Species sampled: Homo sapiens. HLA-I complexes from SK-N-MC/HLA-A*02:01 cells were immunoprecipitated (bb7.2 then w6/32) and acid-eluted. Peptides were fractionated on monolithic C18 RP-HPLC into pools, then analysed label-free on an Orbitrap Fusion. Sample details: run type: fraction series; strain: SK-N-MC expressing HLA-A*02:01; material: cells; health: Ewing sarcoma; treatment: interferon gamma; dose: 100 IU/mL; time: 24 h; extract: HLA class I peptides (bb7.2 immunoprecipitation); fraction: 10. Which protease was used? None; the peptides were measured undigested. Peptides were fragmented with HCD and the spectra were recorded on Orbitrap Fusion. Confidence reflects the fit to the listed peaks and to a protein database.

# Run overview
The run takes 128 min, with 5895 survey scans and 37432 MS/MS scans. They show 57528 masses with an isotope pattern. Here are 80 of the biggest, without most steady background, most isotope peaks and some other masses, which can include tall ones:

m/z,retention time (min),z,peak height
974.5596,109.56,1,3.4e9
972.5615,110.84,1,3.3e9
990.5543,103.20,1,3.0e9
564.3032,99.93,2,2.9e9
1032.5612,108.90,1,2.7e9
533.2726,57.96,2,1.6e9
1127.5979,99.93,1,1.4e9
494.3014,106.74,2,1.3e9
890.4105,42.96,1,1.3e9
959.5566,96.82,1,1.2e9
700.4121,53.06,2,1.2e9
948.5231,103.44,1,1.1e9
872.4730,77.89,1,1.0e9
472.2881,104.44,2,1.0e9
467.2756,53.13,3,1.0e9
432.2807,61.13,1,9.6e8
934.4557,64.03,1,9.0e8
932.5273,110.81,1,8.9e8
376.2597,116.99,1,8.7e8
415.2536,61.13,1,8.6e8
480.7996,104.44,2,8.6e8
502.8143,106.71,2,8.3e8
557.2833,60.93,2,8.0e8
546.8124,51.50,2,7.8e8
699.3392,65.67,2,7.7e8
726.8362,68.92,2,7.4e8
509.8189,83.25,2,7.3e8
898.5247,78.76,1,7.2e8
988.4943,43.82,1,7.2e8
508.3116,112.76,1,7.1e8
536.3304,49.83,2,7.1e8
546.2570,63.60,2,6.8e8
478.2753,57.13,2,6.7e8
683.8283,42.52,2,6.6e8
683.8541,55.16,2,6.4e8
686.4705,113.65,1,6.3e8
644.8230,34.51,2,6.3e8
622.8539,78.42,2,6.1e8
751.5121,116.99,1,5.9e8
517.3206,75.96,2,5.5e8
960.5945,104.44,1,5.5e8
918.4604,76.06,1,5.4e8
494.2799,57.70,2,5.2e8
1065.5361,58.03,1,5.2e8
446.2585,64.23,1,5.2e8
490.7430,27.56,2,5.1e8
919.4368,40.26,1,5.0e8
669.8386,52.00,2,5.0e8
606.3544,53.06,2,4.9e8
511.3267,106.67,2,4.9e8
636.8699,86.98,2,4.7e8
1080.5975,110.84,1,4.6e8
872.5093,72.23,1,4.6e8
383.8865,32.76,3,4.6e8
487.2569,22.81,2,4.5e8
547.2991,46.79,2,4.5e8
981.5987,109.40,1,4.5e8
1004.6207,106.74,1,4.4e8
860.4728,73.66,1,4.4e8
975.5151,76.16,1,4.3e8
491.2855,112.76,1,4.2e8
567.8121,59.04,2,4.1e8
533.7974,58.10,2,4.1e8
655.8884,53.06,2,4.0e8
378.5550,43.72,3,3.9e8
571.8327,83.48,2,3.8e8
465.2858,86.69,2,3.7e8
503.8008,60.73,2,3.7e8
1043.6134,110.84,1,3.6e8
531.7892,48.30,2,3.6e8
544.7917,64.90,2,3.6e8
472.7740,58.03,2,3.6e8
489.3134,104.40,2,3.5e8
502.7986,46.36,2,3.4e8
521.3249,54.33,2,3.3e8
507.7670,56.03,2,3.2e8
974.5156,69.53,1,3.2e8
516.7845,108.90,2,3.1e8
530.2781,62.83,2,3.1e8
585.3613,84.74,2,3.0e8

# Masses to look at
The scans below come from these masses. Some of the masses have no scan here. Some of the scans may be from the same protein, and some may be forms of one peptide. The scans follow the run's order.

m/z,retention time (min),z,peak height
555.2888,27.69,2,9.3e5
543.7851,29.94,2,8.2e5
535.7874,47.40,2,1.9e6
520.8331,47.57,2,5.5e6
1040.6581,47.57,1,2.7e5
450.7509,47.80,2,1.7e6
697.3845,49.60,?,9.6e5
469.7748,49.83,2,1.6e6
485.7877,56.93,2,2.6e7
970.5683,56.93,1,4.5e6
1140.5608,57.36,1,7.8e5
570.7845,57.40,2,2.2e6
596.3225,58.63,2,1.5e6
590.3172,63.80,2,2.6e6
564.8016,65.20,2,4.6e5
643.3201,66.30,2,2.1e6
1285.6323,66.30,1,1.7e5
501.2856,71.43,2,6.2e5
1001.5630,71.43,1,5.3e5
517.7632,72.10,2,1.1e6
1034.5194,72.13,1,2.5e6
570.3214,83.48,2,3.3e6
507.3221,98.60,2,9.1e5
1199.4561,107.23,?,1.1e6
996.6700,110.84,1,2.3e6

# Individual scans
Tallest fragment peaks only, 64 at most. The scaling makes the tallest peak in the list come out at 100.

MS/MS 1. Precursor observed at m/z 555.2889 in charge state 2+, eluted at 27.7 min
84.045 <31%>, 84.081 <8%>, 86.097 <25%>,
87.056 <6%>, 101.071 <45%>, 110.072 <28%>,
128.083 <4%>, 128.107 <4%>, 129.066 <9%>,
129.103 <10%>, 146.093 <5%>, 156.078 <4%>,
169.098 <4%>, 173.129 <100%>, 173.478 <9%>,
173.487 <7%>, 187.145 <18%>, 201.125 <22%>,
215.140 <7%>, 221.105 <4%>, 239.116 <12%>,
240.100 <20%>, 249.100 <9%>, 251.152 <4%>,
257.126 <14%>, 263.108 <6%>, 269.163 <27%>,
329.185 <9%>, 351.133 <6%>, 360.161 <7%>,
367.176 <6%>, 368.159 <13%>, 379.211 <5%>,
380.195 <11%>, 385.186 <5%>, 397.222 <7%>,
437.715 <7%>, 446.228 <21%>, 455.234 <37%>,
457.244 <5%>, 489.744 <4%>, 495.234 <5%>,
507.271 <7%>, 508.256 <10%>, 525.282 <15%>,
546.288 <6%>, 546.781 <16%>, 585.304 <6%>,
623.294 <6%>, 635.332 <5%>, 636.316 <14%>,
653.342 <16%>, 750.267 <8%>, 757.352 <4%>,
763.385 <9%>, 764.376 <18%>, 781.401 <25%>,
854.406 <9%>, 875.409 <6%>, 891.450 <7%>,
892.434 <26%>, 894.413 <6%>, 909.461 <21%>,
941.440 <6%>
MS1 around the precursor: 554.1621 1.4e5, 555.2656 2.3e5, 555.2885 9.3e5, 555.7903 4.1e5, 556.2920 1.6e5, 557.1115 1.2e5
Peak labels: 173.129 is a2 | 101.071 is imm Q | 455.234 is y7²⁺ | 84.045 is imm Q-NH3 | 110.072 is imm H | 269.163 is y2 | 892.434 is y7-NH3 | 781.401 is y6 | 86.097 is imm L/I | 201.125 is b2 | 909.461 is y7 | 764.376 is y6-NH3 | 546.781 is parent-NH3²⁺ | 653.342 is y5 | 525.282 is y4 | 257.126 is internal QQ | 636.316 is y5-NH3 | 380.195 is y3-NH3 | 508.256 is y4-NH3 | 329.185 is b3 | 397.222 is y3 | 507.271 is y4-H2O | 585.304 is b5 | 546.288 is parent-H2O²⁺ | 379.211 is y3-H2O | 385.186 is internal QQQ | 457.244 is b4 | 489.744 is b8²⁺ | 251.152 is y2-H2O
Sequence: SLQQQQQHL
Estimated confidence: 0.99

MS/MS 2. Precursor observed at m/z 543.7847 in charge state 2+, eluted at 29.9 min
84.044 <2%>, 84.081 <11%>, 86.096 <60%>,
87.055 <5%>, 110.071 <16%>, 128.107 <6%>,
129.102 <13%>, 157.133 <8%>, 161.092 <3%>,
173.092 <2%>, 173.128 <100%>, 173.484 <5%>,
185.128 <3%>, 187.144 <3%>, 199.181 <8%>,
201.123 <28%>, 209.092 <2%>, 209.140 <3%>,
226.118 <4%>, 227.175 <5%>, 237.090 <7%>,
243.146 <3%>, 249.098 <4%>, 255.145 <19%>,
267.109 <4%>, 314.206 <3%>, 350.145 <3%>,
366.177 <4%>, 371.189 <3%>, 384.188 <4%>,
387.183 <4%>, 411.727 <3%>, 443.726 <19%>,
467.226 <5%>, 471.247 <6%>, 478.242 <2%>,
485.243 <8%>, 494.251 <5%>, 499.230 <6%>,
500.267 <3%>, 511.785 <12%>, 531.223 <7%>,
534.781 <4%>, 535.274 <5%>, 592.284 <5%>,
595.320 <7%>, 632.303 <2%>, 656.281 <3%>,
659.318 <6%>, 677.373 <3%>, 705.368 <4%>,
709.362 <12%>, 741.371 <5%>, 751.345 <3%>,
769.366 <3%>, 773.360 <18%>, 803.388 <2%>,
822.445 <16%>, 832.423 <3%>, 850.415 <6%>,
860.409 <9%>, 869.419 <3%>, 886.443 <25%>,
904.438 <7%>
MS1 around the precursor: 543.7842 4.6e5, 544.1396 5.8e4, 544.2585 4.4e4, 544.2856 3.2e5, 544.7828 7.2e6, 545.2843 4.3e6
Peak labels: 173.128 is a2 | 86.096 is imm L/I | 201.123 is b2 | 886.443 is y7 | 443.726 is y7²⁺ | 255.145 is y2 | 773.360 is y6 | 110.071 is imm H | 822.445 is y7-CH4SO | 511.785 is parent-CH4SO²⁺ | 709.362 is y6-CH4SO | 84.081 is imm K-NH3 | 485.243 is b8²⁺ | 199.181 is internal IL-CO | 595.320 is y5-CH4SO | 531.223 is y4 | 659.318 is y5 | 467.226 is y4-CH4SO | 227.175 is internal IL | 87.055 is imm N | 535.274 is parent-NH3²⁺ | 366.177 is y3-H2O | 267.109 is internal EH | 249.098 is internal EH-H2O | 384.188 is y3 | 387.183 is y6²⁺ | 534.781 is parent-H2O²⁺ | 832.423 is b7 | 411.727 is y7-CH4SO²⁺ | 314.206 is b3 | 243.146 is internal NK | 869.419 is y7-NH3 | 500.267 is y8²⁺ | 84.044 is imm E-H2O
Sequence: SILNKM(ox)EHV
Estimated confidence: 0.99

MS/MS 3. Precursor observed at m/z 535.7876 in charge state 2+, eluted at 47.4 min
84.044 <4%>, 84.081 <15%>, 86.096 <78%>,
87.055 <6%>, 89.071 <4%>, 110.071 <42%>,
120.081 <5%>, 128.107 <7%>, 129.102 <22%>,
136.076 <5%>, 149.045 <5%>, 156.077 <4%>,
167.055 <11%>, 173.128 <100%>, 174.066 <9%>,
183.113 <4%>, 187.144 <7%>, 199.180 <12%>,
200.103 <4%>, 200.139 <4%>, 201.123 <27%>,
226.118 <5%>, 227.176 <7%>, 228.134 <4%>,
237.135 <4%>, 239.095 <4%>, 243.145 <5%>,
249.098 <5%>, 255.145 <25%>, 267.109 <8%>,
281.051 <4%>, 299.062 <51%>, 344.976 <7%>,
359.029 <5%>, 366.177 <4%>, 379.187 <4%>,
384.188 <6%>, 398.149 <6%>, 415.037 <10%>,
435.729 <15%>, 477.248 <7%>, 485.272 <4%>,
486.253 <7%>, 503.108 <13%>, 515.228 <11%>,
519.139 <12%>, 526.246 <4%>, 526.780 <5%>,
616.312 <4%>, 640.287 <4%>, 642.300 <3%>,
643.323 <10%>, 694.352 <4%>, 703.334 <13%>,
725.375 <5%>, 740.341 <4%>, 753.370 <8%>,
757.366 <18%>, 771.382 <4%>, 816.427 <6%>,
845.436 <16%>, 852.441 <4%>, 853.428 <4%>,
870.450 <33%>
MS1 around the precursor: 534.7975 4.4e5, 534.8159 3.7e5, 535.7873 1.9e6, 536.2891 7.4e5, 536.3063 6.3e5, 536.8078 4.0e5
Relative to scan 2, this peptide measures about 15.99 Da lighter. Shared peaks include scan 2's b2, y2 and y3. Moved by the same mass, divided by the ion's charge: scan 2's b7 to 816.427, b8²⁺ to 477.248, y4 to 515.228, y5 to 643.323, y6 to 757.366.
Peak labels: 173.128 is a2 | 86.096 is imm L/I | 110.071 is imm H | 870.450 is y7 | 201.123 is b2 | 255.145 is y2 | 757.366 is y6 | 84.081 is imm K-NH3 | 435.729 is y7²⁺ | 199.180 is internal IL-CO | 515.228 is y4 | 643.323 is y5 | 267.109 is internal EH | 477.248 is b8²⁺ | 227.176 is internal IL | 398.149 is internal MEH | 816.427 is b7 | 384.188 is y3 | 87.055 is imm N | 526.780 is parent-H2O²⁺ | 249.098 is internal EH-H2O | 243.145 is internal NK | 183.113 is b2-H2O | 853.428 is y7-NH3 | 366.177 is y3-H2O | 84.044 is imm E-H2O | 228.134 is internal LN | 379.187 is y6²⁺ | 852.441 is y7-H2O | 526.246 is internal KMEH | 237.135 is y2-H2O | 740.341 is y6-NH3 | 200.139 is internal LN-CO
Sequence: SILNKMEHV
Estimated confidence: 0.99

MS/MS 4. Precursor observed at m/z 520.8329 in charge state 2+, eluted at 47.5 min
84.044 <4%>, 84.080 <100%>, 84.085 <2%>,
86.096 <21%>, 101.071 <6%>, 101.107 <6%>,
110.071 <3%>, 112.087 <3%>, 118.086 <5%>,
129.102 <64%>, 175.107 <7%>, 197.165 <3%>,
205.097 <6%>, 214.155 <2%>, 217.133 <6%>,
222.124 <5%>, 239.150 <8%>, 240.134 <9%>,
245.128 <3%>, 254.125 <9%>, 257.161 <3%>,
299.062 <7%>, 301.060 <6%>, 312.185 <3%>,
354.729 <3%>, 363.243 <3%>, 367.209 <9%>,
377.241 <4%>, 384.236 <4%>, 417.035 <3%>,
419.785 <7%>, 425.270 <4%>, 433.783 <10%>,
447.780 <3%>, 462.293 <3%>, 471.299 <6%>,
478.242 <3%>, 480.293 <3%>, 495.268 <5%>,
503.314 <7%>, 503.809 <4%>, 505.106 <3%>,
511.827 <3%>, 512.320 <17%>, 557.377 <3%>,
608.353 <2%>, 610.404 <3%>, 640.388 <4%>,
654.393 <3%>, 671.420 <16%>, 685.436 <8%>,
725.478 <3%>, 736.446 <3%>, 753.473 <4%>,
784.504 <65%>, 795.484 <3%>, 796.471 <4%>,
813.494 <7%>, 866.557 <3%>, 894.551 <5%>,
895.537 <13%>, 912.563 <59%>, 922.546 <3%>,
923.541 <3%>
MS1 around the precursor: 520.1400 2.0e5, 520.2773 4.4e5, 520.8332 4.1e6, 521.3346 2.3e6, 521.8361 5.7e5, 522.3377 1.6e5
Peak labels: 84.080 is imm K-NH3 | 784.504 is y7 | 912.563 is y8 | 86.096 is imm L/I | 512.320 is parent-NH3²⁺ | 671.420 is y6 | 895.537 is y8-NH3 | 433.783 is b7²⁺ | 240.134 is b2-NH3 | 239.150 is b2-H2O | 175.107 is y2 | 101.107 is a1 | 101.071 is imm Q | 118.086 is y1 | 84.044 is imm Q-NH3 | 384.236 is internal LNR | 640.388 is b5 | 753.473 is b6 | 425.270 is b7-NH3²⁺ | 377.241 is b6²⁺ | 557.377 is y5 | 257.161 is b2 | 866.557 is b7 | 736.446 is b6-NH3 | 511.827 is parent-H2O²⁺ | 312.185 is b5-NH3²⁺ | 654.393 is y6-NH3 | 462.293 is b8²⁺ | 112.087 is imm R-NH3 | 725.478 is a6
Sequence: KQLNRLLGV
Estimated confidence: 0.99

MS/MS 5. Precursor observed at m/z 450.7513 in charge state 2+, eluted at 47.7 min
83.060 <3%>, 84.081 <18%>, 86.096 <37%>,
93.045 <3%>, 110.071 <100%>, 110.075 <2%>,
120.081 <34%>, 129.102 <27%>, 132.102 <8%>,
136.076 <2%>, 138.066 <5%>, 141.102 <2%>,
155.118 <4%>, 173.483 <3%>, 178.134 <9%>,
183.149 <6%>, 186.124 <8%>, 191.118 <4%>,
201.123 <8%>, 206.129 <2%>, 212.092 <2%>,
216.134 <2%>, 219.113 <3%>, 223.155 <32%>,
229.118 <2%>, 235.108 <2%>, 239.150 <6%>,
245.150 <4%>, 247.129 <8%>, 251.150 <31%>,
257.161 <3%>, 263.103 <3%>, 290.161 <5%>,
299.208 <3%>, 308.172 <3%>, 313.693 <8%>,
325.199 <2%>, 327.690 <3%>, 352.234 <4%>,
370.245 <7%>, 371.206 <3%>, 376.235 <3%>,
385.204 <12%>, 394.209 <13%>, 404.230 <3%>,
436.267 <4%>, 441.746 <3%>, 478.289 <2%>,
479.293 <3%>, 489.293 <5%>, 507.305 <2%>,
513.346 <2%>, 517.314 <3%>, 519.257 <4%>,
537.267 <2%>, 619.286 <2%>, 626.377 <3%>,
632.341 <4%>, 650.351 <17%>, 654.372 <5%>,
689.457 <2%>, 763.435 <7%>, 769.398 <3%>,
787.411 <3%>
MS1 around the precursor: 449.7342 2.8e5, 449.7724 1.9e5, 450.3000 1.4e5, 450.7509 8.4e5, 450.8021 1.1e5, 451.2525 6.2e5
Peak labels: 110.071 is imm H | 86.096 is imm L/I | 120.081 is imm F | 223.155 is a2 | 251.150 is b2 | 84.081 is imm K-NH3 | 650.351 is y6 | 385.204 is b7²⁺ | 132.102 is y1 | 247.129 is y2 | 186.124 is internal GK | 370.245 is internal LGKA | 763.435 is y7 | 489.293 is b5-H2O | 290.161 is b3-H2O | 654.372 is b6 | 632.341 is y6-H2O | 245.150 is b5-H2O²⁺ | 191.118 is internal AF-CO | 436.267 is b4 | 263.103 is internal FD | 257.161 is internal GKA | 327.690 is b6²⁺ | 441.746 is parent-H2O²⁺ | 769.398 is b7 | 404.230 is internal GKAF | 219.113 is internal AF | 626.377 is a6 | 299.208 is internal LGK | 308.172 is b3 | 507.305 is b5 | 229.118 is y2-H2O | 235.108 is internal FD-CO
Sequence: HLGKAFDI
Estimated confidence: 0.99

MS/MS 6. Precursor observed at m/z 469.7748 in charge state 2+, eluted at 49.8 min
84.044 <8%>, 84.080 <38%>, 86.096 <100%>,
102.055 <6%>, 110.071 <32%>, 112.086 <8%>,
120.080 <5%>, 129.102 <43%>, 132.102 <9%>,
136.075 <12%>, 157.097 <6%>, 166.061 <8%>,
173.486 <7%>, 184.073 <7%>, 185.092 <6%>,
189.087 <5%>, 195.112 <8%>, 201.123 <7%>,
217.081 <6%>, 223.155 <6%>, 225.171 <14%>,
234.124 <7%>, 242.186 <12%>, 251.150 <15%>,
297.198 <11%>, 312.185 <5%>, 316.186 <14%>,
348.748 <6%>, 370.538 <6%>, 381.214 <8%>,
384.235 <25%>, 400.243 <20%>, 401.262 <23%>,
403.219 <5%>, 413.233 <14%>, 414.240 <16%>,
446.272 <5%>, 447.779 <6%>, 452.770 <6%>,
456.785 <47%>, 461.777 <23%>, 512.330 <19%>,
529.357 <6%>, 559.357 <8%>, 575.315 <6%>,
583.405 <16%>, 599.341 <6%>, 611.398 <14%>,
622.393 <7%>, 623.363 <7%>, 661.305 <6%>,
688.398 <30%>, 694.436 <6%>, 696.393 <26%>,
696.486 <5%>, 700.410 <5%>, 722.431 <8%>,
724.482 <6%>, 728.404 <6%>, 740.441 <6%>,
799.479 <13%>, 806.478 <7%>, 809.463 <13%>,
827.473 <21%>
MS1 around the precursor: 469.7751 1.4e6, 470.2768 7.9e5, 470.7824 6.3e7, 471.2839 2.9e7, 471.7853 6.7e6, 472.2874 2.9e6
Peak labels: none
Sequence: unknown

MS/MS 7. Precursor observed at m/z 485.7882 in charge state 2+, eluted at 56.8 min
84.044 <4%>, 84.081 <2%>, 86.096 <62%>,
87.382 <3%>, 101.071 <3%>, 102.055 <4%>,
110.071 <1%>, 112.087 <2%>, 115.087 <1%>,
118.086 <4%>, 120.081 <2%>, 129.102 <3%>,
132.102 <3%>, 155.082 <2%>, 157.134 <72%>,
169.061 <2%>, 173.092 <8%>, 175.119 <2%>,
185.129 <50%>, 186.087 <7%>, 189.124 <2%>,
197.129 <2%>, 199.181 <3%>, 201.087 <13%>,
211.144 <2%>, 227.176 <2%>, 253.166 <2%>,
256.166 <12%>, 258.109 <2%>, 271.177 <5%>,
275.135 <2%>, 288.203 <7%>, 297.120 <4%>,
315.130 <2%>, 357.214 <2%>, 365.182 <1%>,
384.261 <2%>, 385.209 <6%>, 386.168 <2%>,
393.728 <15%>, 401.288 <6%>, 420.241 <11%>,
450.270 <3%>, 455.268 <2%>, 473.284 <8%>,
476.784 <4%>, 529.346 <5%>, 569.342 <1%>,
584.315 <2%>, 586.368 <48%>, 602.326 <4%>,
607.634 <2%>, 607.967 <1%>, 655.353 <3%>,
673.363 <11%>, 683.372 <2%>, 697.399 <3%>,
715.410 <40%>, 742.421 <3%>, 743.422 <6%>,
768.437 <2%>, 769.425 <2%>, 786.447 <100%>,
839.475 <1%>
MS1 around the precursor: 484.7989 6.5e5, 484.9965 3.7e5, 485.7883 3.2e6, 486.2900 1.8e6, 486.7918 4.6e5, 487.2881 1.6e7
Peak labels: 786.447 is y7 | 157.134 is a2 | 86.096 is imm L/I | 185.129 is b2 | 586.368 is y5 | 715.410 is y6 | 393.728 is y7²⁺ | 201.087 is internal AE | 256.166 is b3 | 420.241 is b8²⁺ | 173.092 is internal AE-CO | 288.203 is y2 | 186.087 is internal GQ | 401.288 is y3 | 385.209 is b4 | 271.177 is y2-NH3 | 529.346 is y4 | 297.120 is internal EGQ-H2O | 102.055 is imm E | 84.044 is imm E-H2O | 476.784 is parent-H2O²⁺ | 450.270 is y8²⁺ | 697.399 is y6-H2O | 101.071 is imm Q | 132.102 is y1 | 315.130 is internal EGQ | 386.168 is internal AEGQ | 357.214 is a4 | 769.425 is y7-NH3 | 768.437 is y7-H2O | 384.261 is y3-NH3 | 258.109 is internal AEG | 683.372 is b7 | 112.087 is imm R-NH3 | 569.342 is y5-NH3 | 839.475 is b8
Sequence: ALAEGQLRL
Estimated confidence: 0.99

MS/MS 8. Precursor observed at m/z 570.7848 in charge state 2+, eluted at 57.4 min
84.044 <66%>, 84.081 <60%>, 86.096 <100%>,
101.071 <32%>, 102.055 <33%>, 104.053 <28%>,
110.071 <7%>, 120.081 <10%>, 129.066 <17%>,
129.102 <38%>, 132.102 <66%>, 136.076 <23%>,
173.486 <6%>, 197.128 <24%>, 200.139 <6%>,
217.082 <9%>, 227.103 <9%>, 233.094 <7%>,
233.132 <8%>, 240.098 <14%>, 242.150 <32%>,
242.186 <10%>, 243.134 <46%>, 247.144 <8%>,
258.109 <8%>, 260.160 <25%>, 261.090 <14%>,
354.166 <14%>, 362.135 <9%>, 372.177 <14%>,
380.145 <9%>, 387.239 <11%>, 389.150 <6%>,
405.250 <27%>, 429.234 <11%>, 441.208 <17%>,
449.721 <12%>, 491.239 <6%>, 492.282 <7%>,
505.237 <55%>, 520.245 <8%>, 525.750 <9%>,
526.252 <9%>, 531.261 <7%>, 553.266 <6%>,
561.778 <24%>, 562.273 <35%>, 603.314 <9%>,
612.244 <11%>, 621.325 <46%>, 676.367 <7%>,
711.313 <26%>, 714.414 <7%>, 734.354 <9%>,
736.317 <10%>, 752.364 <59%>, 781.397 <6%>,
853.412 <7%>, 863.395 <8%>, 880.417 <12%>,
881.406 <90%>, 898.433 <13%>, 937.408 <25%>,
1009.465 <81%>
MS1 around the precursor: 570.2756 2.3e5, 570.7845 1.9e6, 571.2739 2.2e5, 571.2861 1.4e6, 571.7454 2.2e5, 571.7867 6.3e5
Peak labels: 86.096 is imm L/I | 881.406 is b7 | 1009.465 is b8 | 84.044 is imm E-H2O | 132.102 is y1 | 84.081 is imm K-NH3 | 752.364 is b6 | 505.237 is b8²⁺ | 621.325 is b5 | 243.134 is y2-NH3 | 562.273 is parent-NH3²⁺ | 102.055 is imm E | 242.150 is y2-H2O | 101.071 is imm Q | 104.053 is imm M | 405.250 is b3 | 260.160 is y2 | 561.778 is parent-H2O²⁺ | 136.076 is imm Y | 441.208 is b7²⁺ | 240.098 is internal EQ-H2O | 372.177 is y3-NH3 | 261.090 is internal EM | 387.239 is b3-H2O | 242.186 is b2 | 736.317 is y6 | 362.135 is internal YSE-H2O | 603.314 is b5-H2O | 217.082 is internal SE | 734.354 is b6-H2O | 380.145 is internal YSE | 863.395 is b7-H2O | 520.245 is y4 | 258.109 is internal EQ | 492.282 is b4 | 233.094 is internal EM-CO | 853.412 is a7 | 389.150 is internal MEQ
Sequence: KLYSEMEQL
Estimated confidence: 0.99

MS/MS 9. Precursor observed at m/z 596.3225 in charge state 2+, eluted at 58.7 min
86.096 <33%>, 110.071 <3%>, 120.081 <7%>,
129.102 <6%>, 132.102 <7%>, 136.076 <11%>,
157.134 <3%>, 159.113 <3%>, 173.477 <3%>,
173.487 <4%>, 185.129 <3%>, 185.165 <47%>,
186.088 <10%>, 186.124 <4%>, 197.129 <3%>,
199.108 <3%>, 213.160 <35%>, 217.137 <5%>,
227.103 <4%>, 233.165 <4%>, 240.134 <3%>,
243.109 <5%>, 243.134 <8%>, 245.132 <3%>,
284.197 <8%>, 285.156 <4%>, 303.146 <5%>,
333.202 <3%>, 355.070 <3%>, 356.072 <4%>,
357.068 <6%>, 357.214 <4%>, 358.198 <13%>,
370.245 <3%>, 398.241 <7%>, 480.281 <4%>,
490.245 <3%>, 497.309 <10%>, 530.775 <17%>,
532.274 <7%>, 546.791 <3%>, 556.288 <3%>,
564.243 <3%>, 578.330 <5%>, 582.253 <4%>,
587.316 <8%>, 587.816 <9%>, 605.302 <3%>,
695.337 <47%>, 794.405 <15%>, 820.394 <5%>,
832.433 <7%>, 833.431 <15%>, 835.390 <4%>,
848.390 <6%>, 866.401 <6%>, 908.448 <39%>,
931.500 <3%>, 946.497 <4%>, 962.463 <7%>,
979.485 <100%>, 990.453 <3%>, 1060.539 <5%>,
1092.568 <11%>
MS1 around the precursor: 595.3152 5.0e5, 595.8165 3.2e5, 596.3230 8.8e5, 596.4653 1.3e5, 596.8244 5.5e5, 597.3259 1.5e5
Peak labels: 979.485 is y8 | 695.337 is y5 | 185.165 is a2 | 908.448 is y7 | 213.160 is b2 | 86.096 is imm L/I | 530.775 is b9²⁺ | 794.405 is y6 | 1092.568 is y9 | 136.076 is imm Y | 186.088 is internal AN | 497.309 is b5 | 587.816 is parent-H2O²⁺ 13C | 243.134 is y2-H2O | 284.197 is b3 | 587.316 is parent-H2O²⁺ | 532.274 is y4 | 132.102 is y1 | 398.241 is b4 | 962.463 is y8-NH3 | 1060.539 is b9 | 480.281 is b5-NH3 | 285.156 is internal ANV | 157.134 is internal LA-CO | 185.129 is internal LA | 370.245 is a4 | 490.245 is y8²⁺ | 564.243 is internal YRDE | 546.791 is y9²⁺ | 931.500 is b8
Sequence: VLANVYRDEL
Estimated confidence: 0.99

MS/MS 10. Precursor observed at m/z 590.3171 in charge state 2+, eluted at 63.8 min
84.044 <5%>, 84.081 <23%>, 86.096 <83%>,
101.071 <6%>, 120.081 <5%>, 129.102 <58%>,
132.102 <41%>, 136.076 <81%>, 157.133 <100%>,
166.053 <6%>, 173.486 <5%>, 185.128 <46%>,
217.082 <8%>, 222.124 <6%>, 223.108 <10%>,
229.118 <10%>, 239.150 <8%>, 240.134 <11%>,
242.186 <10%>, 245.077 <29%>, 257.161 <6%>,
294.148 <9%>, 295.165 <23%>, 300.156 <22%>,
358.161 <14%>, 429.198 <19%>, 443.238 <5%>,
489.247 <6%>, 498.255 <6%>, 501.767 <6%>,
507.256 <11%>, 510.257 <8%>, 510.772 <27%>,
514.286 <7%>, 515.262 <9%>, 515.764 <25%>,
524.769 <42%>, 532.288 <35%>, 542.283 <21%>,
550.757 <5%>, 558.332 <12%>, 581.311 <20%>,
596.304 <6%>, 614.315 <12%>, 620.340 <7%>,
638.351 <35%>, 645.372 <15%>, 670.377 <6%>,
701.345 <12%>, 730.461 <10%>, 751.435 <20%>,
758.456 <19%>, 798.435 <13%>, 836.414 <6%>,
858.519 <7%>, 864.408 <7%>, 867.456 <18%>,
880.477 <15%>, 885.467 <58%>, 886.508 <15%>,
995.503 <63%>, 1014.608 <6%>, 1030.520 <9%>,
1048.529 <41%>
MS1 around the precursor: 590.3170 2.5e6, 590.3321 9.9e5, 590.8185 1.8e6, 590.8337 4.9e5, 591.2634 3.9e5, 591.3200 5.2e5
Peak labels: 157.133 is a2 | 86.096 is imm L/I | 136.076 is imm Y | 995.503 is y8 | 885.467 is b8 | 185.128 is b2 | 524.769 is b9²⁺ | 1048.529 is b9 | 132.102 is y1 | 638.351 is y5 | 245.077 is internal DE | 515.764 is b9-H2O²⁺ | 295.165 is y2 | 84.081 is imm K-NH3 | 300.156 is b3 | 542.283 is b5 | 581.311 is parent-H2O²⁺ | 751.435 is y6 | 429.198 is b4 | 867.456 is b8-H2O | 880.477 is y7 | 358.161 is internal LDE | 798.435 is b7 | 507.256 is internal KQSY | 229.118 is internal LD | 242.186 is internal LK | 1030.520 is b9-H2O | 510.257 is y4 | 217.082 is internal DE-CO | 514.286 is a5 | 620.340 is y5-H2O | 498.255 is y8²⁺ | 489.247 is y8-H2O²⁺ | 670.377 is b6 | 257.161 is internal KQ | 101.071 is imm Q | 84.044 is imm E-H2O | 443.238 is b8²⁺
Sequence: ALDELKQSYL
Estimated confidence: 0.99
Likely co-fragmented peptide: RLFDLIQKM(ox) [z=2] - 166.053 is y1 | 294.148 is y2 | 532.288 is b4 | 645.372 is b5 | 758.456 is b6 | 886.508 is b7 | 1014.608 is b8

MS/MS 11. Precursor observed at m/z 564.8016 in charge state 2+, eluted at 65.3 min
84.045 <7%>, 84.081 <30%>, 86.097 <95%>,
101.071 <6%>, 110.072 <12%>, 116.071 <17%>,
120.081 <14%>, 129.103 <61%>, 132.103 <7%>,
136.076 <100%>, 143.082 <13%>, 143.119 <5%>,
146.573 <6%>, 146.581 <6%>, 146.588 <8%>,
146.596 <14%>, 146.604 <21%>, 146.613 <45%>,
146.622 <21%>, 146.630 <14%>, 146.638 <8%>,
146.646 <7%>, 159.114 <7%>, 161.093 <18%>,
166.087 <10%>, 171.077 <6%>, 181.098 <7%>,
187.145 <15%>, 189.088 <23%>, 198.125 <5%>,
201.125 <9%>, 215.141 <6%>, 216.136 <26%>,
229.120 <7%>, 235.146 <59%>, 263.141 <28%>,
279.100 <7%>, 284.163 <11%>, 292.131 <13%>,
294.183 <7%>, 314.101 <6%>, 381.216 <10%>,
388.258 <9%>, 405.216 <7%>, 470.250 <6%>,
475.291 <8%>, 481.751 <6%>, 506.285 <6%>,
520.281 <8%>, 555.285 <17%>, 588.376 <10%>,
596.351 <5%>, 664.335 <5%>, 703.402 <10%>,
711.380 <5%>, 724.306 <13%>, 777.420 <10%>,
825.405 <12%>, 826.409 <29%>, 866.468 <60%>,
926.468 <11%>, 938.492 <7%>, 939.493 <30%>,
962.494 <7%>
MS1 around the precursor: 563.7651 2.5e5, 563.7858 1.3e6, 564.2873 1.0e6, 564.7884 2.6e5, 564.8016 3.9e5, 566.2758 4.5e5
Peak labels: 136.076 is imm Y | 86.097 is imm L/I | 866.468 is y8 | 235.146 is a2 | 84.081 is imm K-NH3 | 263.141 is b2 | 926.468 is b8 | 703.402 is y7 | 588.376 is y6 | 388.258 is y4 | 475.291 is y5 | 520.281 is b9²⁺
Sequence: YVYDLSKGLA
Estimated confidence: 0.99

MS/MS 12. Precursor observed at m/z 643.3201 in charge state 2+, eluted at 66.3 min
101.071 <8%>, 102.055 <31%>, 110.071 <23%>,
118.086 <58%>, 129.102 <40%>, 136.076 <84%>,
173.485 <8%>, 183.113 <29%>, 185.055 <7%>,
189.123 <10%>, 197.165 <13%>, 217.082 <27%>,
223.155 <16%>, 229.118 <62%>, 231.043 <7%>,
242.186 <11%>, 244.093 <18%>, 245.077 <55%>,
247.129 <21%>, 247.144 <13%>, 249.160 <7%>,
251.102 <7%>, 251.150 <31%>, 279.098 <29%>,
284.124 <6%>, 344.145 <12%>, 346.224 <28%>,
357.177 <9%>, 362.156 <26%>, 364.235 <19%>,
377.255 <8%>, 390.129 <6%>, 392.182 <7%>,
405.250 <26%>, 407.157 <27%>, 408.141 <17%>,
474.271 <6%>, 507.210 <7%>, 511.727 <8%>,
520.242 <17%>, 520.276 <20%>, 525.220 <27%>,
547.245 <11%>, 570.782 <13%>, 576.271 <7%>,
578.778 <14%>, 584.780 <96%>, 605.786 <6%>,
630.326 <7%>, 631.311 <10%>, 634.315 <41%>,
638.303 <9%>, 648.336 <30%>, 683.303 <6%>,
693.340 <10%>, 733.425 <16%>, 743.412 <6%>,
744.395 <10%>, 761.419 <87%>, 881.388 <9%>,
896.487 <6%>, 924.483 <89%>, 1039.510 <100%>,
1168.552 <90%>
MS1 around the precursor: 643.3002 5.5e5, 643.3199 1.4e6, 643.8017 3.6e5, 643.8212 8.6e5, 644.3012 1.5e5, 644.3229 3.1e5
Peak labels: 1039.510 is b8 | 584.780 is b9²⁺ | 1168.552 is b9 | 924.483 is b7 | 761.419 is b6 | 136.076 is imm Y | 229.118 is y2-H2O | 118.086 is y1 | 245.077 is internal DE | 634.315 is parent-H2O²⁺ | 102.055 is imm E | 648.336 is b5 | 279.098 is internal YD | 407.157 is internal YDQ | 525.220 is y4 | 217.082 is internal DE-CO | 405.250 is b3 | 362.156 is y3 | 247.129 is y2 | 520.276 is b4 | 244.093 is internal DQ | 520.242 is internal IYDQ | 408.141 is internal YDE | 733.425 is a6 | 344.145 is y3-H2O | 242.186 is b2 | 744.395 is b6-NH3 | 631.311 is b5-NH3 | 881.388 is y7 | 638.303 is y5 | 357.177 is internal DQL | 377.255 is a3 | 101.071 is imm Q | 576.271 is b9-NH3²⁺ | 392.182 is internal IYD | 630.326 is b5-H2O | 251.102 is internal YD-CO | 507.210 is y4-H2O | 896.487 is a7 | 390.129 is internal YDE-H2O | 743.412 is b6-H2O
Sequence: KIYDQLYDEV
Estimated confidence: 0.99

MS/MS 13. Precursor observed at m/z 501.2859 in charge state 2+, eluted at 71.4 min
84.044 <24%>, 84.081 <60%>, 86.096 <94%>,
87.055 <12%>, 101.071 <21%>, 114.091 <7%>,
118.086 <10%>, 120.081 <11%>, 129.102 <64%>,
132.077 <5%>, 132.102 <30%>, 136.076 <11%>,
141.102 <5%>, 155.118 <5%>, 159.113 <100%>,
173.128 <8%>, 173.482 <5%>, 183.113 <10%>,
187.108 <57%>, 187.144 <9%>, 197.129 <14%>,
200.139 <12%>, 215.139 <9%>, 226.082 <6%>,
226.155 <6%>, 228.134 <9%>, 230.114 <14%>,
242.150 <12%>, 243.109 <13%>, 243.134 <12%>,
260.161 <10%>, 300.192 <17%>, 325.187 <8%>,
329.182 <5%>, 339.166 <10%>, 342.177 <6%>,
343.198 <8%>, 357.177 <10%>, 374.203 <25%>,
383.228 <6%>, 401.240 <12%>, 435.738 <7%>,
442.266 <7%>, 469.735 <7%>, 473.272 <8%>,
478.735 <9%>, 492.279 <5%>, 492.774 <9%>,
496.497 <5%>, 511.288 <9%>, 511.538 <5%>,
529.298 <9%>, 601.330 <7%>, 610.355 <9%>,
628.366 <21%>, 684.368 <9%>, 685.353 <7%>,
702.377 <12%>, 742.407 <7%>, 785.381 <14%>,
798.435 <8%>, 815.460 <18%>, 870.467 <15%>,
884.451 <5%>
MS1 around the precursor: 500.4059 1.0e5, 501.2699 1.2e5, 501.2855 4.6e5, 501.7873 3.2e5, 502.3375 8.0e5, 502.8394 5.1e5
Peak labels: 159.113 is a2 | 86.096 is imm L/I | 187.108 is b2 | 132.102 is y1 | 374.203 is y3 | 84.044 is imm Q-NH3 | 101.071 is imm Q | 628.366 is b6 | 815.460 is y7 | 300.192 is b3 | 870.467 is b8 | 230.114 is internal TQ | 197.129 is internal LT-H2O | 243.109 is internal NQ | 702.377 is y6 | 87.055 is imm N | 242.150 is y2-H2O | 401.240 is b4 | 243.134 is y2-NH3 | 200.139 is internal QV-CO | 260.161 is y2 | 357.177 is y3-NH3 | 492.774 is parent-NH3²⁺ | 610.355 is b6-H2O | 187.144 is internal LT-CO | 511.288 is b5-H2O | 228.134 is internal QV | 529.298 is b5 | 215.139 is internal LT | 684.368 is y6-H2O | 343.198 is internal LTQ | 325.187 is internal LTQ-H2O | 473.272 is y4 | 798.435 is y7-NH3 | 685.353 is y6-NH3 | 601.330 is y5 | 442.266 is internal VLTQ | 742.407 is b7 | 114.091 is y1-H2O | 383.228 is b4-H2O | 342.177 is internal QVN | 492.279 is parent-H2O²⁺ | 329.182 is internal TQV
Sequence: SVLTQVNQL
Estimated confidence: 0.99

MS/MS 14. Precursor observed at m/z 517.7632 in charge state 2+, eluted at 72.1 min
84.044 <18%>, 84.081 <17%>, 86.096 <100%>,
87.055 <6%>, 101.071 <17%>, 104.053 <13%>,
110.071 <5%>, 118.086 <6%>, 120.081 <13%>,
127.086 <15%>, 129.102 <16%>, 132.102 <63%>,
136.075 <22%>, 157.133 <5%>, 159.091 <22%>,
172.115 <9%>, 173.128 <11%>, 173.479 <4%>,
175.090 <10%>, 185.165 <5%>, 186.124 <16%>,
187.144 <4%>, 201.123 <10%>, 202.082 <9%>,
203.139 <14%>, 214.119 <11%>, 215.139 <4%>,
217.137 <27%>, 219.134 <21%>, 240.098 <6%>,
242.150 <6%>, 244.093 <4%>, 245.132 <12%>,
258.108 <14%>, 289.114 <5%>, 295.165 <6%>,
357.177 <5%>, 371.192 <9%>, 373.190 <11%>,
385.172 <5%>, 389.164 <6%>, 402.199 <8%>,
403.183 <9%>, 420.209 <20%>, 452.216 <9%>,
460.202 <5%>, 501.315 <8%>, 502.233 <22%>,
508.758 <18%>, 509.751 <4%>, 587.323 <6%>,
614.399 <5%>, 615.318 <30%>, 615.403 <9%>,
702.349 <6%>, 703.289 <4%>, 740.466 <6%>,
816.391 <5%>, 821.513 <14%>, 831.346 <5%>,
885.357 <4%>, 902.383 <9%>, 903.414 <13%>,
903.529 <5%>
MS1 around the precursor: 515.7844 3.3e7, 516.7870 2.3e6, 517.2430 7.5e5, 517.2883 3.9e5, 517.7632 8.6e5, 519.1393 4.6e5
Peak labels: 86.096 is imm L/I | 132.102 is y1 | 615.318 is b5 | 217.137 is a2 | 502.233 is b4 | 219.134 is y2 | 420.209 is y4 | 508.758 is parent-H2O²⁺ | 84.044 is imm E-H2O | 101.071 is imm Q | 258.108 is internal QE | 104.053 is imm M | 245.132 is b2 | 373.190 is b3 | 201.123 is y2-H2O | 202.082 is internal SN | 403.183 is y4-NH3 | 371.192 is internal LQE | 402.199 is y4-H2O | 242.150 is internal LQ | 702.349 is b6 | 587.323 is a5 | 87.055 is imm N | 240.098 is internal QE-H2O | 289.114 is internal SNS | 816.391 is b7
Sequence: MLQEISNSL
Estimated confidence: 0.99
Likely co-fragmented peptide: AMWANEQAL [z=2] - 203.139 is y2 | 389.164 is b3 | 460.202 is b4 | 703.289 is b6 | 831.346 is b7 | 902.383 is b8

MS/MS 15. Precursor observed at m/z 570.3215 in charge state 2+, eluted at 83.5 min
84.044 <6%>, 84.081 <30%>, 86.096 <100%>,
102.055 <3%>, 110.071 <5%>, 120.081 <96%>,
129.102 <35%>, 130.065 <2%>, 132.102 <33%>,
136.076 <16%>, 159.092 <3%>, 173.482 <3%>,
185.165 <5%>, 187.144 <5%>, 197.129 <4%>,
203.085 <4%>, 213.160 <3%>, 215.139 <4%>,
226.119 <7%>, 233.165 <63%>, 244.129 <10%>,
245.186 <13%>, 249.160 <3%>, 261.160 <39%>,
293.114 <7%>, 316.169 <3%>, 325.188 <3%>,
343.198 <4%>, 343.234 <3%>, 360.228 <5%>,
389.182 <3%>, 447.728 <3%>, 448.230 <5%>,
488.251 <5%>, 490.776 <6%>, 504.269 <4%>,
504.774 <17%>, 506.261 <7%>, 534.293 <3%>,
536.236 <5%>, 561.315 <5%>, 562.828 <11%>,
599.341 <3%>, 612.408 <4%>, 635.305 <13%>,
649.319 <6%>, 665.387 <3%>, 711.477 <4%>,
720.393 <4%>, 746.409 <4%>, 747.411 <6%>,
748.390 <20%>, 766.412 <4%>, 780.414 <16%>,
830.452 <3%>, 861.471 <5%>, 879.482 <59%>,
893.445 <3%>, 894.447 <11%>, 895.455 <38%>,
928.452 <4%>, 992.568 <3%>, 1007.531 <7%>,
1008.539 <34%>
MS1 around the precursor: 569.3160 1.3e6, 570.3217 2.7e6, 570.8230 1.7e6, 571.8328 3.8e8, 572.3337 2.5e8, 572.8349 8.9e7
Peak labels: 86.096 is imm L/I | 120.081 is imm F | 233.165 is a2 | 879.482 is y7 | 261.160 is b2 | 895.455 is b7 | 1008.539 is b8 | 132.102 is y1 | 84.081 is imm K-NH3 | 504.774 is b8²⁺ | 780.414 is y6 | 136.076 is imm Y | 245.186 is y2 | 244.129 is internal DK | 293.114 is internal YE | 506.261 is internal VDKY | 84.044 is imm E-H2O | 861.471 is y7-H2O | 360.228 is b3 | 536.236 is internal DKYE | 561.315 is parent-H2O²⁺ | 448.230 is b7²⁺ | 185.165 is internal LV-CO | 343.198 is internal VDK | 766.412 is b6 | 665.387 is y5 | 992.568 is y8 | 534.293 is internal KYEI | 102.055 is imm E | 213.160 is internal LV
Sequence: FLVDKYEIL
Estimated confidence: 0.99

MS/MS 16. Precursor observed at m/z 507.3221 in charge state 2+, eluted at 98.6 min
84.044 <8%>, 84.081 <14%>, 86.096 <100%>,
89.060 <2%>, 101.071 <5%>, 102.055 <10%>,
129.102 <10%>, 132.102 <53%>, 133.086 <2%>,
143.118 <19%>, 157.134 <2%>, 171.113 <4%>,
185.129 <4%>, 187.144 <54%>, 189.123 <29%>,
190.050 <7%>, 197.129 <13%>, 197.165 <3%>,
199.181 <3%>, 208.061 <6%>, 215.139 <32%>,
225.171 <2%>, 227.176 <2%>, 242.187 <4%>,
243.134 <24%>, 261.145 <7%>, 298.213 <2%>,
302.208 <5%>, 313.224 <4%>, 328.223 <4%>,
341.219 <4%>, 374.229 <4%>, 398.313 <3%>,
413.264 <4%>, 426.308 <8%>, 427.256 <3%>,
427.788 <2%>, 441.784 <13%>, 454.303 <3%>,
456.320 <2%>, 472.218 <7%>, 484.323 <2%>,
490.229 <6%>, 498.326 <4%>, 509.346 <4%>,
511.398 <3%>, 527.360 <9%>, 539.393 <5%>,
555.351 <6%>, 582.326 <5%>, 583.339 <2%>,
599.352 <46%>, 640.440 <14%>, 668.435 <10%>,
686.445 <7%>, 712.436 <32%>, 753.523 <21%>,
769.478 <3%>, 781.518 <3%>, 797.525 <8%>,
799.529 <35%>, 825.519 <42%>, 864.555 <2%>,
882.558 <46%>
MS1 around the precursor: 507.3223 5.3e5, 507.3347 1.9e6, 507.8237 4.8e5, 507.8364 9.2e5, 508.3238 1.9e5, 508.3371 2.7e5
Peak labels: 86.096 is imm L/I | 132.102 is y1 | 599.352 is b5 | 825.519 is b7 | 712.436 is b6 | 189.123 is y2 | 797.525 is a7 | 302.208 is y3 | 582.326 is b5-NH3 | 413.264 is b7²⁺ | 171.113 is y2-H2O | 199.181 is internal LL-CO | 227.176 is internal LL | 484.323 is b4
Sequence: RLLTDILGI
Estimated confidence: 0.98
Likely co-fragmented peptide: TLLKALLEI [z=2] - 215.139 is b2 | 261.145 is y2 | 328.223 is b3 | 374.229 is y3 | 456.320 is b4 | 527.360 is b5 | 640.440 is b6 | 686.445 is y6 | 753.523 is b7 | 799.529 is y7

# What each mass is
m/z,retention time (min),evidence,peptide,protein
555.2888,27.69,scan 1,SLQQQQQHL,SYNE2
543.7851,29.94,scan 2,SILNKM(ox)EHV,SYNE2
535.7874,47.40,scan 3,SILNKMEHV,SYNE2
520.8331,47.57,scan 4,KQLNRLLGV,TEX10
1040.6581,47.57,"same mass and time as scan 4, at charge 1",KQLNRLLGV,TEX10
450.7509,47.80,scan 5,HLGKAFDI,LAMC1
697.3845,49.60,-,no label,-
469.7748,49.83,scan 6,no label,-
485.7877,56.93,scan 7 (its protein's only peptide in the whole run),ALAEGQLRL,LPCAT1 (rests on one peptide)
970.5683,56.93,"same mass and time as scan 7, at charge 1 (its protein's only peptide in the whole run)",ALAEGQLRL,LPCAT1 (rests on one peptide)
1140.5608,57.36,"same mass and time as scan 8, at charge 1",KLYSEMEQL,SHCBP1
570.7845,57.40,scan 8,KLYSEMEQL,SHCBP1
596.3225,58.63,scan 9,VLANVYRDEL,TNPO1
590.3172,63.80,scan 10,ALDELKQSYL,SYNE2
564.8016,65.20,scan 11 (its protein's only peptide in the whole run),YVYDLSKGLA,DESI1 (rests on one peptide)
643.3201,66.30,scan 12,KIYDQLYDEV,SYNE2
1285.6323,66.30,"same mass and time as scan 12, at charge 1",KIYDQLYDEV,SYNE2
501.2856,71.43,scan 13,SVLTQVNQL,SYNE2
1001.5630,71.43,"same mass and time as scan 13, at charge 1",SVLTQVNQL,SYNE2
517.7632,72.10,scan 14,MLQEISNSL,SYNE2
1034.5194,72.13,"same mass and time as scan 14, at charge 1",MLQEISNSL,SYNE2
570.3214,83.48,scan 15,FLVDKYEIL,ARCN1
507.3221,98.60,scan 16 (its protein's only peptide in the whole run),RLLTDILGI,PNPT1 (rests on one peptide)
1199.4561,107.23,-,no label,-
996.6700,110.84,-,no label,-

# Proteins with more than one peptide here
- Scans 1, 2, 3, 10, 12, 13 and 14: 6 peptides of Nesprin-2 (SYNE2, Q8WXH0). These scans cover residues 1722-1730, 2641-2649, 5225-5234, 5260-5268, 5280-5289 and 6722-6730 of its 6885 residues.